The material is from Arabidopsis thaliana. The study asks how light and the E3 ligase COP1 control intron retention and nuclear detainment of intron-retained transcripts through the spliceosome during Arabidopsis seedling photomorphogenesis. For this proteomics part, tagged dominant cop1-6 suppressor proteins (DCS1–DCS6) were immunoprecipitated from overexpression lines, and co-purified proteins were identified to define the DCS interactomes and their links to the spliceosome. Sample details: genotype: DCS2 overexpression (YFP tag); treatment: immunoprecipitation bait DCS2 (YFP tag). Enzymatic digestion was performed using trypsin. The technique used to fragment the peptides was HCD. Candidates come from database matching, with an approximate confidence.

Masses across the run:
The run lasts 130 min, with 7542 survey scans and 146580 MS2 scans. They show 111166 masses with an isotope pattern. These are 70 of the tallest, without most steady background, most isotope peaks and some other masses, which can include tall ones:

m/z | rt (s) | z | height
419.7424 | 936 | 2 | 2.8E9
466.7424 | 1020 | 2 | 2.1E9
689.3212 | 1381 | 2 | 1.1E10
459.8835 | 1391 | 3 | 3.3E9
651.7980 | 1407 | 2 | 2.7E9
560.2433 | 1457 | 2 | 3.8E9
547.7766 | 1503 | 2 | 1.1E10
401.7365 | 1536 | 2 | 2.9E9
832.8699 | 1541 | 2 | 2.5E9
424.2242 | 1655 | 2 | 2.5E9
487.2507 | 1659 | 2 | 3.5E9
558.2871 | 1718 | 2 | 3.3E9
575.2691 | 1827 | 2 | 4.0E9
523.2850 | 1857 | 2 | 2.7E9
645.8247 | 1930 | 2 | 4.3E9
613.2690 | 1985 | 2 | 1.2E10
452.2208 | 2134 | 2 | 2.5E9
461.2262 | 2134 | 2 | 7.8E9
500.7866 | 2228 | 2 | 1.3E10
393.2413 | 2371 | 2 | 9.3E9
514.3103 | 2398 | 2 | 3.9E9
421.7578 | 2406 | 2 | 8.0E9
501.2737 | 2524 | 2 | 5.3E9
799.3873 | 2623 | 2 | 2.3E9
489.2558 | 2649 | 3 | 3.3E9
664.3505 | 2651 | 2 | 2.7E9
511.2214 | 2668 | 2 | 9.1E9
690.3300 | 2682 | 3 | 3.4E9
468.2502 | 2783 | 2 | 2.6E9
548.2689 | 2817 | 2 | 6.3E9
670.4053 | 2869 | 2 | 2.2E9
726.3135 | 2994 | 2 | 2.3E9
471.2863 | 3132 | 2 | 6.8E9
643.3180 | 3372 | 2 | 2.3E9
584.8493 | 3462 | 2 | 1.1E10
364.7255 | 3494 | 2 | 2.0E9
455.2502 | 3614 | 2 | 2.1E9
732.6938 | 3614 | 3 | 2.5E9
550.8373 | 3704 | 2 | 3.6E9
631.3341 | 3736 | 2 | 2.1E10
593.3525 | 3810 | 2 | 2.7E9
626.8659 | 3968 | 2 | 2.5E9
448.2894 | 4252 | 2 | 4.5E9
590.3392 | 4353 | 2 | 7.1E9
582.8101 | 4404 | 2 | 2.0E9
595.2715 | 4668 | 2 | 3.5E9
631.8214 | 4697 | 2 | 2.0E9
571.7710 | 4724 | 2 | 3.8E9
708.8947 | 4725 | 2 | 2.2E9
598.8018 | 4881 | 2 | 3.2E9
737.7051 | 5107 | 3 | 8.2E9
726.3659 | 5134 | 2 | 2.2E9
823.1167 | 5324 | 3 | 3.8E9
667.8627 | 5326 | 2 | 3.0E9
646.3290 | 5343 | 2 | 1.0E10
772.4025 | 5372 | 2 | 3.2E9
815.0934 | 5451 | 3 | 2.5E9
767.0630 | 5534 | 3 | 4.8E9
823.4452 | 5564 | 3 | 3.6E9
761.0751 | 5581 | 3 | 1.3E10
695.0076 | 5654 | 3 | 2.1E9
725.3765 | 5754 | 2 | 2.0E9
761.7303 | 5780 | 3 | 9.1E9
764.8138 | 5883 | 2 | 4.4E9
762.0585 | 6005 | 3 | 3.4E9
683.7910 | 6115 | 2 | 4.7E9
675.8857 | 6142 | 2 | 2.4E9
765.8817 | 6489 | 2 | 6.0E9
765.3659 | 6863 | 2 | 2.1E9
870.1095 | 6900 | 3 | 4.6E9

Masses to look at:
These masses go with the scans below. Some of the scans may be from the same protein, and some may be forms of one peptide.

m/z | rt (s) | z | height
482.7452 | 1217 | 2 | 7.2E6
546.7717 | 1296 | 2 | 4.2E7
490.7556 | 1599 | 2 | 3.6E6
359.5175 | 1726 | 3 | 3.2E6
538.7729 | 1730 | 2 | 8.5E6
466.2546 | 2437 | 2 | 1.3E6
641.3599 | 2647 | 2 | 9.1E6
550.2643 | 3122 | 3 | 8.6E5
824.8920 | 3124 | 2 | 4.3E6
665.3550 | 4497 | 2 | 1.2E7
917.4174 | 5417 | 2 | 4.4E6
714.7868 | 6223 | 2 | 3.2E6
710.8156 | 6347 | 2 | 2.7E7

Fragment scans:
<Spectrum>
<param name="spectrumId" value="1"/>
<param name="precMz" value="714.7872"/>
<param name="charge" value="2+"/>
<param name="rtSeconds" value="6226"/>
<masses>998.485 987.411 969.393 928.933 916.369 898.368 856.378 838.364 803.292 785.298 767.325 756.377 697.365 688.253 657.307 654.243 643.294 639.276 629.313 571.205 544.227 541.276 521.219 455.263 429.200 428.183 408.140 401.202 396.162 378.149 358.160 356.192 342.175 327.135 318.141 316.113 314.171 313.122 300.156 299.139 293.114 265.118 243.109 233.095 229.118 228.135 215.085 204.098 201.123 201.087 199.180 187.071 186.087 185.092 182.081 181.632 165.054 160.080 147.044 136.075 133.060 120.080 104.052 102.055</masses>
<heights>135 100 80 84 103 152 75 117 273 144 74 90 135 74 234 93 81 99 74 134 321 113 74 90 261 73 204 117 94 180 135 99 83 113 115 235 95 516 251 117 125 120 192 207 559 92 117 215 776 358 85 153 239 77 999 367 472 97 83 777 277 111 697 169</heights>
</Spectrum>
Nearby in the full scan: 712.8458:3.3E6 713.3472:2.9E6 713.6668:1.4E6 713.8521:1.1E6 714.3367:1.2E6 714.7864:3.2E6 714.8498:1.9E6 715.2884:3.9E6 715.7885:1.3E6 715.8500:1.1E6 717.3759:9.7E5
Putative peptide: MTYYEDLAEMY
How sure: 99%
From: Geranylgeranyl diphosphate reductase, chloroplastic (CHLP, Q9CA67)
Explained peaks: 182.081 = y1; 136.075 = immonium Y; 104.052 = immonium M; 313.122 = y2; 803.292 = b6; 429.200 = internal-EDLA; 300.156 = internal-DLA; 233.095 = b2; 408.140 = internal-YED; 378.149 = b3-H2O; 102.055 = immonium E; 898.368 = b7-H2O; 358.160 = internal-EDL; 571.205 = internal-YYED; 215.085 = b2-H2O; 916.369 = b7; 987.411 = b8; 314.171 = internal-LAE; 396.162 = b3; 969.393 = b8-H2O; 428.183 = internal-TYY

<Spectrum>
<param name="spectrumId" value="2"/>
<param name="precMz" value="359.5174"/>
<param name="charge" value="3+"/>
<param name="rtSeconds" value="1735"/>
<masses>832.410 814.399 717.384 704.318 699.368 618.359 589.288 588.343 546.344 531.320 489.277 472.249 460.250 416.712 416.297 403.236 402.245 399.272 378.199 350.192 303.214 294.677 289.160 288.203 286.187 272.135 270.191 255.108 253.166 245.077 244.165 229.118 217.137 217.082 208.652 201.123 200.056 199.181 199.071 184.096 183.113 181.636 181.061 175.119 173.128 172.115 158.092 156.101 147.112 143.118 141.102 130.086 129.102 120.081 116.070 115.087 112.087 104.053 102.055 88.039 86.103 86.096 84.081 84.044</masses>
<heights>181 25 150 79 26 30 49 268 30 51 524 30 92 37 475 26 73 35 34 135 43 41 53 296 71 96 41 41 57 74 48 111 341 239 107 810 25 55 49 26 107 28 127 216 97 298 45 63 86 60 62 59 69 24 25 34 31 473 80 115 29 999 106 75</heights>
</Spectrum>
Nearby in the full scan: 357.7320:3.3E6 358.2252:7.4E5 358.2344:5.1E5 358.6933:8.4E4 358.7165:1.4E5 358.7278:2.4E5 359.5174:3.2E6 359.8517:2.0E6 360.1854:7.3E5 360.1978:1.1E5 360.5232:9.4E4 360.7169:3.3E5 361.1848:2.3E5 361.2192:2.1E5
Putative peptide: MIDEGDLRK
How sure: 99%
From: Geranylgeranyl diphosphate reductase, chloroplastic (CHLP, Q9CA67)
Explained peaks: 86.096 = immonium L/I; 201.123 = internal-ID-CO; 416.297 = y3; 104.053 = immonium M; 217.137 = a2; 588.343 = y5; 217.082 = internal-DE-CO; 832.410 = y7; 717.384 = y6; 350.192 = y6-H2O²⁺; 88.039 = immonium D; 229.118 = internal-ID; 208.652 = y3²⁺; 84.081 = immonium K-NH3; 147.112 = y1; 102.055 = immonium E; 84.044 = immonium E-H2O; 245.077 = internal-DE; 286.187 = y2-NH3; 129.102 = y1-H2O; 130.086 = y1-NH3; 531.320 = y4; 303.214 = y2; 270.191 = internal-LR; 294.677 = y5²⁺; 416.712 = y7²⁺; 399.272 = y3-NH3; 112.087 = immonium R-NH3; 699.368 = y6-H2O; 814.399 = y7-H2O

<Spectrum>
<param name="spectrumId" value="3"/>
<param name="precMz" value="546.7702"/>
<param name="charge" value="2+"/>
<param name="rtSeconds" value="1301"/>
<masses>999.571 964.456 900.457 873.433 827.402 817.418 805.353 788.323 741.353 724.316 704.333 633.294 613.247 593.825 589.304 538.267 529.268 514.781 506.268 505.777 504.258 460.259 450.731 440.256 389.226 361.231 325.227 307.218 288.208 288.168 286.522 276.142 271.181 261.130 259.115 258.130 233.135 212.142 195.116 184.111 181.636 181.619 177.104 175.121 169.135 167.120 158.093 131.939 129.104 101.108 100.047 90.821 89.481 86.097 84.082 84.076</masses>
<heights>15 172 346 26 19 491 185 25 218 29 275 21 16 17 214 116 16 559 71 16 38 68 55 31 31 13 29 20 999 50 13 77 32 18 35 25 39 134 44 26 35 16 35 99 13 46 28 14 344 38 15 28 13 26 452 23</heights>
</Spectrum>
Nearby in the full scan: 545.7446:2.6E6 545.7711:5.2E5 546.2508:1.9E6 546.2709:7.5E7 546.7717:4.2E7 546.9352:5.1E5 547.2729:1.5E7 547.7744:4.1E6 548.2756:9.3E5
Putative peptide: KM[Oxidation]IDEGDLR
How sure: 99%
From: Geranylgeranyl diphosphate reductase, chloroplastic (CHLP, Q9CA67)
Explained peaks: 288.208 = y2; 514.781 = parent-CH4SO²⁺; 817.418 = y7; 84.082 = immonium K-NH3; 900.457 = y8-CH4SO; 704.333 = y6; 741.353 = b7-CH4SO; 589.304 = y5; 805.353 = b7; 964.456 = y8; 212.142 = b2-CH4SO; 538.267 = parent-NH3²⁺; 175.121 = y1; 276.142 = b2; 460.259 = y4; 233.135 = internal-M[Oxidation]I-CO; 504.258 = b4; 101.108 = a1; 259.115 = b2-NH3; 271.181 = y2-NH3; 389.226 = b3; 440.256 = b4-CH4SO; 325.227 = b3-CH4SO; 158.093 = y1-NH3; 86.097 = immonium L/I; 788.323 = b7-NH3; 258.130 = b2-H2O; 261.130 = internal-M[Oxidation]I; 361.231 = a3

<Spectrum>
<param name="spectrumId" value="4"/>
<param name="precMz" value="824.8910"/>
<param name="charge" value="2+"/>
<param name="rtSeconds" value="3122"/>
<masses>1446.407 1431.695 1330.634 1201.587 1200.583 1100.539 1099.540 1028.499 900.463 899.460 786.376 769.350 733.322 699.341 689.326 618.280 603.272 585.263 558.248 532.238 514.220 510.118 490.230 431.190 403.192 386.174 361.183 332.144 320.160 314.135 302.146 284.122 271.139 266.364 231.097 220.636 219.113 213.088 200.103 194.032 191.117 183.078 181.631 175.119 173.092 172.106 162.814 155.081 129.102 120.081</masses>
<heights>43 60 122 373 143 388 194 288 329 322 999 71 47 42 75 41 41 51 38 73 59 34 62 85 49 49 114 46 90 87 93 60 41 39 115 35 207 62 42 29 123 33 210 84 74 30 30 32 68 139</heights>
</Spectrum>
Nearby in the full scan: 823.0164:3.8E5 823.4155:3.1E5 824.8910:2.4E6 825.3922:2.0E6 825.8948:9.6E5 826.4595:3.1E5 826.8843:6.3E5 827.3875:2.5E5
Putative peptide: FATETAELPAQEGER
How sure: 99%
From: Pentatricopeptide repeat (PPR) superfamily protein (AXX17_At1g57940, A0A178WJJ1)
Explained peaks: 786.376 = y7; 900.463 = y8 13C; 899.460 = y8; 1028.499 = y9; 219.113 = b2; 1099.540 = y10; 1200.583 = y11; 120.081 = immonium F; 191.117 = a2; 231.097 = internal-TE; 361.183 = y3; 302.146 = b3-H2O; 320.160 = b3; 314.135 = internal-TET-H2O; 431.190 = b4-H2O; 175.119 = y1; 689.326 = y6; 173.092 = internal-AT; 532.238 = b5-H2O; 769.350 = y7-NH3; 490.230 = y4; 213.088 = internal-TE-H2O; 332.144 = internal-TET; 200.103 = internal-AQ; 603.272 = b6-H2O; 618.280 = y5; 155.081 = internal-AT-H2O

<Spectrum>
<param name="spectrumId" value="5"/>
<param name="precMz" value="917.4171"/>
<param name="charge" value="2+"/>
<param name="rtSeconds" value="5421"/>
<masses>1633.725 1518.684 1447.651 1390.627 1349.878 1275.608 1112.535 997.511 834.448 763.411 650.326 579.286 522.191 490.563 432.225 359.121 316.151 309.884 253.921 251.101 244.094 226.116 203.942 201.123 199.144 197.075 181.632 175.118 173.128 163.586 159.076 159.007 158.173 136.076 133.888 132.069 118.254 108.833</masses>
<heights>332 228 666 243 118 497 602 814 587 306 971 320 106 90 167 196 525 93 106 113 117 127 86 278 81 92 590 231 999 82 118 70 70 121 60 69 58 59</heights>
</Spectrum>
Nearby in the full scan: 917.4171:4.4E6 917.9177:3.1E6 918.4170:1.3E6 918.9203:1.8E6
Putative peptide: SIDAGDYDYAIAFQER
How sure: 99%
From: Geranylgeranyl diphosphate reductase, chloroplastic (CHLP, Q9CA67)
Explained peaks: 173.128 = a2; 650.326 = y5; 997.511 = y8; 1447.651 = y12; 1112.535 = y9; 834.448 = y7; 316.151 = b3; 1275.608 = y10; 1633.725 = y14; 579.286 = y4; 763.411 = y6; 201.123 = b2; 1390.627 = y11; 175.118 = y1; 1518.684 = y13; 359.121 = internal-DAGD; 432.225 = y3; 136.076 = immonium Y; 244.094 = internal-DAG

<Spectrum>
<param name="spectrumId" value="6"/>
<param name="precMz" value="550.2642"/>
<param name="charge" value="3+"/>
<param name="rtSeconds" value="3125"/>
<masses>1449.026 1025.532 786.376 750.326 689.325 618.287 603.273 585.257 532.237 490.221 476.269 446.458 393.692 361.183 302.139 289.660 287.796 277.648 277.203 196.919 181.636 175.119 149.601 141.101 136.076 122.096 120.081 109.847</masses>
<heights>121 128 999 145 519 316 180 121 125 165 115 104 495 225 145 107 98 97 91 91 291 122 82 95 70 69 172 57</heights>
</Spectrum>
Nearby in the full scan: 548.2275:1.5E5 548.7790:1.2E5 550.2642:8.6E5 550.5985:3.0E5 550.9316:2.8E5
Same neutral mass as scan 4, in a different charge state and at about the same time. Shared peaks include that scan's y1, y3, y4, y5, y6 and y7.
Putative peptide: FATETAELPAQEGER
How sure: 99%
From: Pentatricopeptide repeat (PPR) superfamily protein (AXX17_At1g57940, A0A178WJJ1)
Explained peaks: 786.376 = y7; 689.325 = y6; 393.692 = y7²⁺; 618.287 = y5; 361.183 = y3; 603.273 = b6-H2O; 120.081 = immonium F; 490.221 = y4; 750.326 = b7; 532.237 = b5-H2O; 175.119 = y1

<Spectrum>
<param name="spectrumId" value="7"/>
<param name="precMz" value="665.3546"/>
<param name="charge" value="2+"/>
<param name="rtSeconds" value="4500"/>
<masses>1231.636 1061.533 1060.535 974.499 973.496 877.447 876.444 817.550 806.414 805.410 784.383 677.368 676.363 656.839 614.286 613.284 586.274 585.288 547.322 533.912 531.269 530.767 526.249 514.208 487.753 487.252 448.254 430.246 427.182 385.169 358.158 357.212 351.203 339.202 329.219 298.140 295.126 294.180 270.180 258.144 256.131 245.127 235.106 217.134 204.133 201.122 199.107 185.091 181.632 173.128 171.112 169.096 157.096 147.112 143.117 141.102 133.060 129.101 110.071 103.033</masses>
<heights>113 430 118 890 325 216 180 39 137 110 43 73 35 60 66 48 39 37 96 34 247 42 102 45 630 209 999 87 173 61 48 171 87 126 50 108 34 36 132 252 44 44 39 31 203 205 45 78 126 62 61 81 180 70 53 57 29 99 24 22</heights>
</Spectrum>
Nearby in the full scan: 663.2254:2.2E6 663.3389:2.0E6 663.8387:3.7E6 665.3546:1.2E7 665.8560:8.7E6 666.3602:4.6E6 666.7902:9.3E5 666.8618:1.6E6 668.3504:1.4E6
Putative peptide: VGISPAEEVPFGK
How sure: 99%
From: Pentatricopeptide repeat (PPR) superfamily protein (AXX17_At1g57940, A0A178WJJ1)
Explained peaks: 448.254 = y4; 973.496 = y9; 258.144 = internal-GIS; 487.252 = y9²⁺; 204.133 = y2; 876.444 = y8; 157.096 = b2; 427.182 = internal-PAEE; 357.212 = b4; 270.180 = b3; 339.202 = b4-H2O; 1060.535 = y10; 805.410 = y7; 298.140 = internal-PAE; 526.249 = internal-PAEEV; 129.101 = a2; 547.322 = y5; 430.246 = y4-H2O; 351.203 = y3; 147.112 = y1; 385.169 = internal-SPAE; 656.839 = parent-NH3²⁺; 329.219 = a4; 358.158 = internal-EEV; 256.131 = internal-SPA; 530.767 = y10²⁺; 676.363 = y6

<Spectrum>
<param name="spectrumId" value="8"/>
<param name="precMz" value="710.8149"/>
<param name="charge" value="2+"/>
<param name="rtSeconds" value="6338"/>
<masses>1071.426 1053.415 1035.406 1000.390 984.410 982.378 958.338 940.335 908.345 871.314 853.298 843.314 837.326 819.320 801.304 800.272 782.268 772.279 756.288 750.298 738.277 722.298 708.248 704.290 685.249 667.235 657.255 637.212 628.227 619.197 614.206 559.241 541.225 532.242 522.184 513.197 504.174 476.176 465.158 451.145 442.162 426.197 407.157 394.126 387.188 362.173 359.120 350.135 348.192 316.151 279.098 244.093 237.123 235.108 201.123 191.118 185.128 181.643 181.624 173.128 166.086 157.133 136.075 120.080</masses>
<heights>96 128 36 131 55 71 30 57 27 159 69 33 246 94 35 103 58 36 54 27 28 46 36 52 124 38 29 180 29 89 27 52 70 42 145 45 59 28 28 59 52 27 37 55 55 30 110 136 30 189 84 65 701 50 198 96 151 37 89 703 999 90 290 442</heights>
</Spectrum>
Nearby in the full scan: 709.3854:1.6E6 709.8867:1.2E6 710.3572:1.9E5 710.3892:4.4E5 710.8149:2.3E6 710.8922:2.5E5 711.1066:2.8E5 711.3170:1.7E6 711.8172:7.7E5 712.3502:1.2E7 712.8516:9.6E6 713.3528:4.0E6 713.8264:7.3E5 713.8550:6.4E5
Against scan 5, the neutral mass is about 413.20 Da lighter. Recurring here: scan 5's b2 and b3. Moved by the same mass: scan 5's y4 to 166.086 (y1 here), y5 to 237.123 (y2 here).
Putative peptide: SIDAGDYDYAIAF
How sure: 99%
From: Geranylgeranyl diphosphate reductase, chloroplastic (CHLP, Q9CA67)
Explained peaks: 166.086 = y1; 173.128 = a2; 237.123 = y2; 120.080 = immonium F; 136.075 = immonium Y; 837.326 = b8; 201.123 = b2; 316.151 = b3; 185.128 = internal-AI; 350.135 = internal-DYA; 1000.390 = b9; 1053.415 = b10-H2O; 359.120 = internal-DAGD; 1071.426 = b10; 819.320 = b8-H2O; 157.133 = internal-AI-CO; 279.098 = internal-DY; 982.378 = b9-H2O; 541.225 = b6-H2O; 244.093 = internal-DAG; 451.145 = internal-GDYD; 387.188 = b4; 394.126 = internal-DYD; 559.241 = b6; 442.162 = internal-YDY; 704.290 = b7-H2O; 235.108 = internal-YA; 722.298 = b7; 513.197 = internal-YDYA; 407.157 = internal-AGDY; 348.192 = internal-YAI; 426.197 = b5-H2O

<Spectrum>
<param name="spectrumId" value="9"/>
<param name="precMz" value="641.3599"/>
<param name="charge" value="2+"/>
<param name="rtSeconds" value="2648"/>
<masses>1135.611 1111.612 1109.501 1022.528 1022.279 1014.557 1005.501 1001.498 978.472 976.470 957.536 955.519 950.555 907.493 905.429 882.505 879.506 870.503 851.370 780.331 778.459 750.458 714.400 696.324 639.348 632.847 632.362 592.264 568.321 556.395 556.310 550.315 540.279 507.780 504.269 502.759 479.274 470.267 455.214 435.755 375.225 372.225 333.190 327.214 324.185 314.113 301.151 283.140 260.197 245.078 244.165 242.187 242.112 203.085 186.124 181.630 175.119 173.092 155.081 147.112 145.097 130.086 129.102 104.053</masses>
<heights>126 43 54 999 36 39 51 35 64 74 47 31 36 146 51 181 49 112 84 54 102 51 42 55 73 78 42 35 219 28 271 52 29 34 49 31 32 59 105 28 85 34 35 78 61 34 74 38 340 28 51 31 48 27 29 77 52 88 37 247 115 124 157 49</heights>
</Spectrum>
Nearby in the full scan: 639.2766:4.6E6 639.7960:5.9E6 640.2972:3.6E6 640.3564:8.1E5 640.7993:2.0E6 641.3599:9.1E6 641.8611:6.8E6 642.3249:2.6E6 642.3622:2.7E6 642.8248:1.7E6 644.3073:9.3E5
Putative peptide: RVAPGSPLEDIK
How sure: 99%
From: Geranylgeranyl diphosphate reductase, chloroplastic (CHLP, Q9CA67)
Explained peaks: 1022.528 = b10; 260.197 = y2; 147.112 = y1; 568.321 = b6; 129.102 = y1-H2O; 907.493 = b9; 1135.611 = b11; 130.086 = y1-NH3; 455.214 = internal-PLED; 778.459 = b8; 375.225 = y3; 327.214 = b3; 632.847 = parent-NH3²⁺; 324.185 = b7-H2O²⁺; 550.315 = b6-H2O; 750.458 = a8; 1005.501 = b10-NH3; 879.506 = a9; 504.269 = y4; 242.112 = internal-PGS; 714.400 = y6; 632.362 = parent-H2O²⁺; 155.081 = internal-PG; 333.190 = b7²⁺; 242.187 = y2-H2O; 502.759 = b10-H2O²⁺; 955.519 = y9; 245.078 = internal-ED

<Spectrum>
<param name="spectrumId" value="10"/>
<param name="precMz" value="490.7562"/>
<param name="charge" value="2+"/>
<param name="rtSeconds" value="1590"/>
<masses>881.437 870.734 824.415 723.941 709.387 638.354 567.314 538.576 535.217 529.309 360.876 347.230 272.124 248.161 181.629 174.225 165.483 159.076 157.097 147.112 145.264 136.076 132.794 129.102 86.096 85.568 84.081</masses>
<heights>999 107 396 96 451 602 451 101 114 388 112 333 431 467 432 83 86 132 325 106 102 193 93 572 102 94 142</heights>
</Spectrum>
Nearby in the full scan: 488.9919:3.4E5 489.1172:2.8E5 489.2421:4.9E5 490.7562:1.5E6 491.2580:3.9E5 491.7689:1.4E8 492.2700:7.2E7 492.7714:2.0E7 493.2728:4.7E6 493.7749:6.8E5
Putative peptide: VGDAAGYVTK
How sure: 99%
From: Geranylgeranyl diphosphate reductase, chloroplastic (CHLP, Q9CA67)
Explained peaks: 881.437 = y9; 638.354 = y6; 129.102 = a2; 248.161 = y2; 567.314 = y5; 709.387 = y7; 272.124 = b3; 824.415 = y8; 347.230 = y3; 157.097 = b2; 136.076 = immonium Y; 84.081 = immonium K-NH3; 147.112 = y1

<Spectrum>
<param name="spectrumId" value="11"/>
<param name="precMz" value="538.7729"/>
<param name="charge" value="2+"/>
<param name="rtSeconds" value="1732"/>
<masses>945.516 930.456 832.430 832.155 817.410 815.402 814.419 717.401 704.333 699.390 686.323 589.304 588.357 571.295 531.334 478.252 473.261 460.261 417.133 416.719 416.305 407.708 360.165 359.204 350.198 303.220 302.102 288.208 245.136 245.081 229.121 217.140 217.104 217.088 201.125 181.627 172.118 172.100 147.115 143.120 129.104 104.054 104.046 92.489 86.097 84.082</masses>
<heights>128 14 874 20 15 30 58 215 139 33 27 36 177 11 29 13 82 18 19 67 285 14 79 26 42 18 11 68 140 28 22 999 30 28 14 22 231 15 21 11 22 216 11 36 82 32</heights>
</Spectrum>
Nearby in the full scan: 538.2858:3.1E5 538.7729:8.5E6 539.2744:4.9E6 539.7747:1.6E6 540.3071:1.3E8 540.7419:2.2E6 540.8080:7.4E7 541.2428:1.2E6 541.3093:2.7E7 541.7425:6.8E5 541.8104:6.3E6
Same neutral mass as scan 2, in a different charge state and at about the same time. Recurring here: scan 2's y1, y2, y3, y5, y6 and y7²⁺.
Putative peptide: MIDEGDLRK
How sure: 99%
From: Geranylgeranyl diphosphate reductase, chloroplastic (CHLP, Q9CA67)
Explained peaks: 217.140 = a2; 832.430 = y7; 416.305 = y3; 104.054 = immonium M; 717.401 = y6; 588.357 = y5; 245.136 = b2; 945.516 = y8; 86.097 = immonium L/I; 473.261 = y8²⁺; 360.165 = b3; 416.719 = y7²⁺; 814.419 = y7-H2O; 350.198 = y6-H2O²⁺; 699.390 = y6-H2O; 84.082 = immonium K-NH3; 815.402 = y7-NH3; 531.334 = y4; 245.081 = internal-DE; 217.088 = internal-DE-CO; 359.204 = y6²⁺; 229.121 = internal-ID; 129.104 = y1-H2O; 147.115 = y1; 417.133 = internal-DEGD; 303.220 = y2; 201.125 = internal-ID-CO; 930.456 = b8; 302.102 = internal-DEG

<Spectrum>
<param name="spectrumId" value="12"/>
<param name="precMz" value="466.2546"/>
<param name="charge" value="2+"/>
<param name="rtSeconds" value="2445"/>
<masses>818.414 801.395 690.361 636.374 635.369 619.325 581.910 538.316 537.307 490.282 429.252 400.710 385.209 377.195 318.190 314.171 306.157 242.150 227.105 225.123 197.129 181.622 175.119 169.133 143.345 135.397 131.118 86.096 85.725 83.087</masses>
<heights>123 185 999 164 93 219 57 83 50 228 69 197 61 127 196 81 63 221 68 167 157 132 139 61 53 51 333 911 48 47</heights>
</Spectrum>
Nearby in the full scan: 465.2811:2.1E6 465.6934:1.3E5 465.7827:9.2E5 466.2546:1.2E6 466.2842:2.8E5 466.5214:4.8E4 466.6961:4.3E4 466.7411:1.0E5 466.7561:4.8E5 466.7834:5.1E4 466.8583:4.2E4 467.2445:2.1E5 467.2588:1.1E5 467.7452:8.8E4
Putative peptide: LQAEIAMR
How sure: 99%
From: D-glycerate 3-kinase, chloroplastic (GLYK, Q944I4)
Explained peaks: 690.361 = y6; 86.096 = immonium L/I; 490.282 = y4; 242.150 = b2; 619.325 = y5; 400.710 = y7-H2O²⁺; 801.395 = y7-NH3; 225.123 = b2-NH3; 175.119 = y1; 377.195 = y3; 818.414 = y7; 314.171 = internal-AEI; 306.157 = y2; 385.209 = internal-AEIA; 537.307 = b5-H2O

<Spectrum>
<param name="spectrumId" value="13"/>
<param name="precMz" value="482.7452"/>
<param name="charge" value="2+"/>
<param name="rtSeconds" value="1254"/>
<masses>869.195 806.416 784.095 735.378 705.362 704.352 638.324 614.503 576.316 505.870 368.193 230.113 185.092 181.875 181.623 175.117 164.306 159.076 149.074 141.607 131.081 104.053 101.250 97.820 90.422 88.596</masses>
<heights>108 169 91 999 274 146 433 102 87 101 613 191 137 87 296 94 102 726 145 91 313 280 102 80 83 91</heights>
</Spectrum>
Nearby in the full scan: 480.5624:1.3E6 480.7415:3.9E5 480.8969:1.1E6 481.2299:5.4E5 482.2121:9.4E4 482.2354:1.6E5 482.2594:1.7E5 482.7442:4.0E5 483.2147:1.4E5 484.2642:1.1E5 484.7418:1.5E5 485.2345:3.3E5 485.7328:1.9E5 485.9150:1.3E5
Putative peptide: SAAPSNVYR
How sure: 99%
From: Pentatricopeptide repeat (PPR) superfamily protein (AXX17_At1g57940, A0A178WJJ1)
Explained peaks: 735.378 = y6; 159.076 = b2; 368.193 = y6²⁺; 638.324 = y5; 131.081 = a2; 230.113 = b3; 806.416 = y7; 185.092 = internal-PS; 175.117 = y1

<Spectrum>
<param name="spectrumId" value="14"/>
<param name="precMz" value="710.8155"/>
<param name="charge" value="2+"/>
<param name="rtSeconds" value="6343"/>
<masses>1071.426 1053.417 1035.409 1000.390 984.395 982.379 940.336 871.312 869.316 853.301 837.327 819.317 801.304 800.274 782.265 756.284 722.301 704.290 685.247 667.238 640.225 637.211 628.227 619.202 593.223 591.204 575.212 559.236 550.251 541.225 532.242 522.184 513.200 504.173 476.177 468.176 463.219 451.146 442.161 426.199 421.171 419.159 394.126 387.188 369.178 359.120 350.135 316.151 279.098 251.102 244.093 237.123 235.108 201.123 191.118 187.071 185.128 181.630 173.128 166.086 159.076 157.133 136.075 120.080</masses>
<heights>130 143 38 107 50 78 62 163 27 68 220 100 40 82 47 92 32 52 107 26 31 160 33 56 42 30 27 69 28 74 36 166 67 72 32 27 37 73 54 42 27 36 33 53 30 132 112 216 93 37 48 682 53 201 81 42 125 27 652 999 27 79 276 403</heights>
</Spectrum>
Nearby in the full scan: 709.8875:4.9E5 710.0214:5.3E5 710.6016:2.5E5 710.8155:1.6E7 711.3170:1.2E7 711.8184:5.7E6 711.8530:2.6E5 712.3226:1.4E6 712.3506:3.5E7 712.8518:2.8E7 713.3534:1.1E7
The same precursor as scan 8 and at about the same time. The peaks in common include scan 8's b4, b6, b7, b8, b9, b10, y1 and y2.
Putative peptide: SIDAGDYDYAIAF
How sure: 99%
From: Geranylgeranyl diphosphate reductase, chloroplastic (CHLP, Q9CA67)
Explained peaks: 166.086 = y1; 237.123 = y2; 173.128 = a2; 120.080 = immonium F; 136.075 = immonium Y; 837.327 = b8; 316.151 = b3; 201.123 = b2; 1053.417 = b10-H2O; 359.120 = internal-DAGD; 1071.426 = b10; 185.128 = internal-AI; 350.135 = internal-DYA; 1000.390 = b9; 819.317 = b8-H2O; 279.098 = internal-DY; 157.133 = internal-AI-CO; 982.379 = b9-H2O; 541.225 = b6-H2O; 451.146 = internal-GDYD; 559.236 = b6; 513.200 = internal-YDYA; 442.161 = internal-YDY; 387.188 = b4; 235.108 = internal-YA; 704.290 = b7-H2O; 244.093 = internal-DAG; 426.199 = b5-H2O; 187.071 = internal-DA; 463.219 = internal-DYAI; 251.102 = internal-DY-CO; 394.126 = internal-DYD; 722.301 = b7; 369.178 = b4-H2O; 159.076 = internal-DA-CO

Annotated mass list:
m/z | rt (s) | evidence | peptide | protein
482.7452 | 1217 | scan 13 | SAAPSNVYR | Pentatricopeptide repeat (PPR) superfamily protein (A0A178WJJ1)
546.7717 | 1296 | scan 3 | KM[Oxidation]IDEGDLR | CHLP
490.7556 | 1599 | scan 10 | VGDAAGYVTK | CHLP
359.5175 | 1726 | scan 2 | MIDEGDLRK | CHLP
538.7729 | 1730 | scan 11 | MIDEGDLRK | CHLP
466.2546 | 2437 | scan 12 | LQAEIAMR | GLYK
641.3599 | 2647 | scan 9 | RVAPGSPLEDIK | CHLP
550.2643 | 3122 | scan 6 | FATETAELPAQEGER | Pentatricopeptide repeat (PPR) superfamily protein (A0A178WJJ1)
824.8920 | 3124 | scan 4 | FATETAELPAQEGER | Pentatricopeptide repeat (PPR) superfamily protein (A0A178WJJ1)
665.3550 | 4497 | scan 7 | VGISPAEEVPFGK | Pentatricopeptide repeat (PPR) superfamily protein (A0A178WJJ1)
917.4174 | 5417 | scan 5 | SIDAGDYDYAIAFQER | CHLP
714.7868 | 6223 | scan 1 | MTYYEDLAEMY | CHLP
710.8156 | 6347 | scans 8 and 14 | SIDAGDYDYAIAF | CHLP

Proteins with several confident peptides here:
- Scans 1, 2, 3, 5, 8, 9, 10, 11 and 14: 7 peptides of Geranylgeranyl diphosphate reductase, chloroplastic (CHLP, Q9CA67). These scans cover residues 221-236, 244-254, 331-340, 369-378 and 432-443 of its 467 residues.
- Scans 4, 6, 7 and 13: 3 peptides of Pentatricopeptide repeat (PPR) superfamily protein (AXX17_At1g57940, A0A178WJJ1). These scans cover residues 183-195, 296-310 and 315-323 of its 572 residues.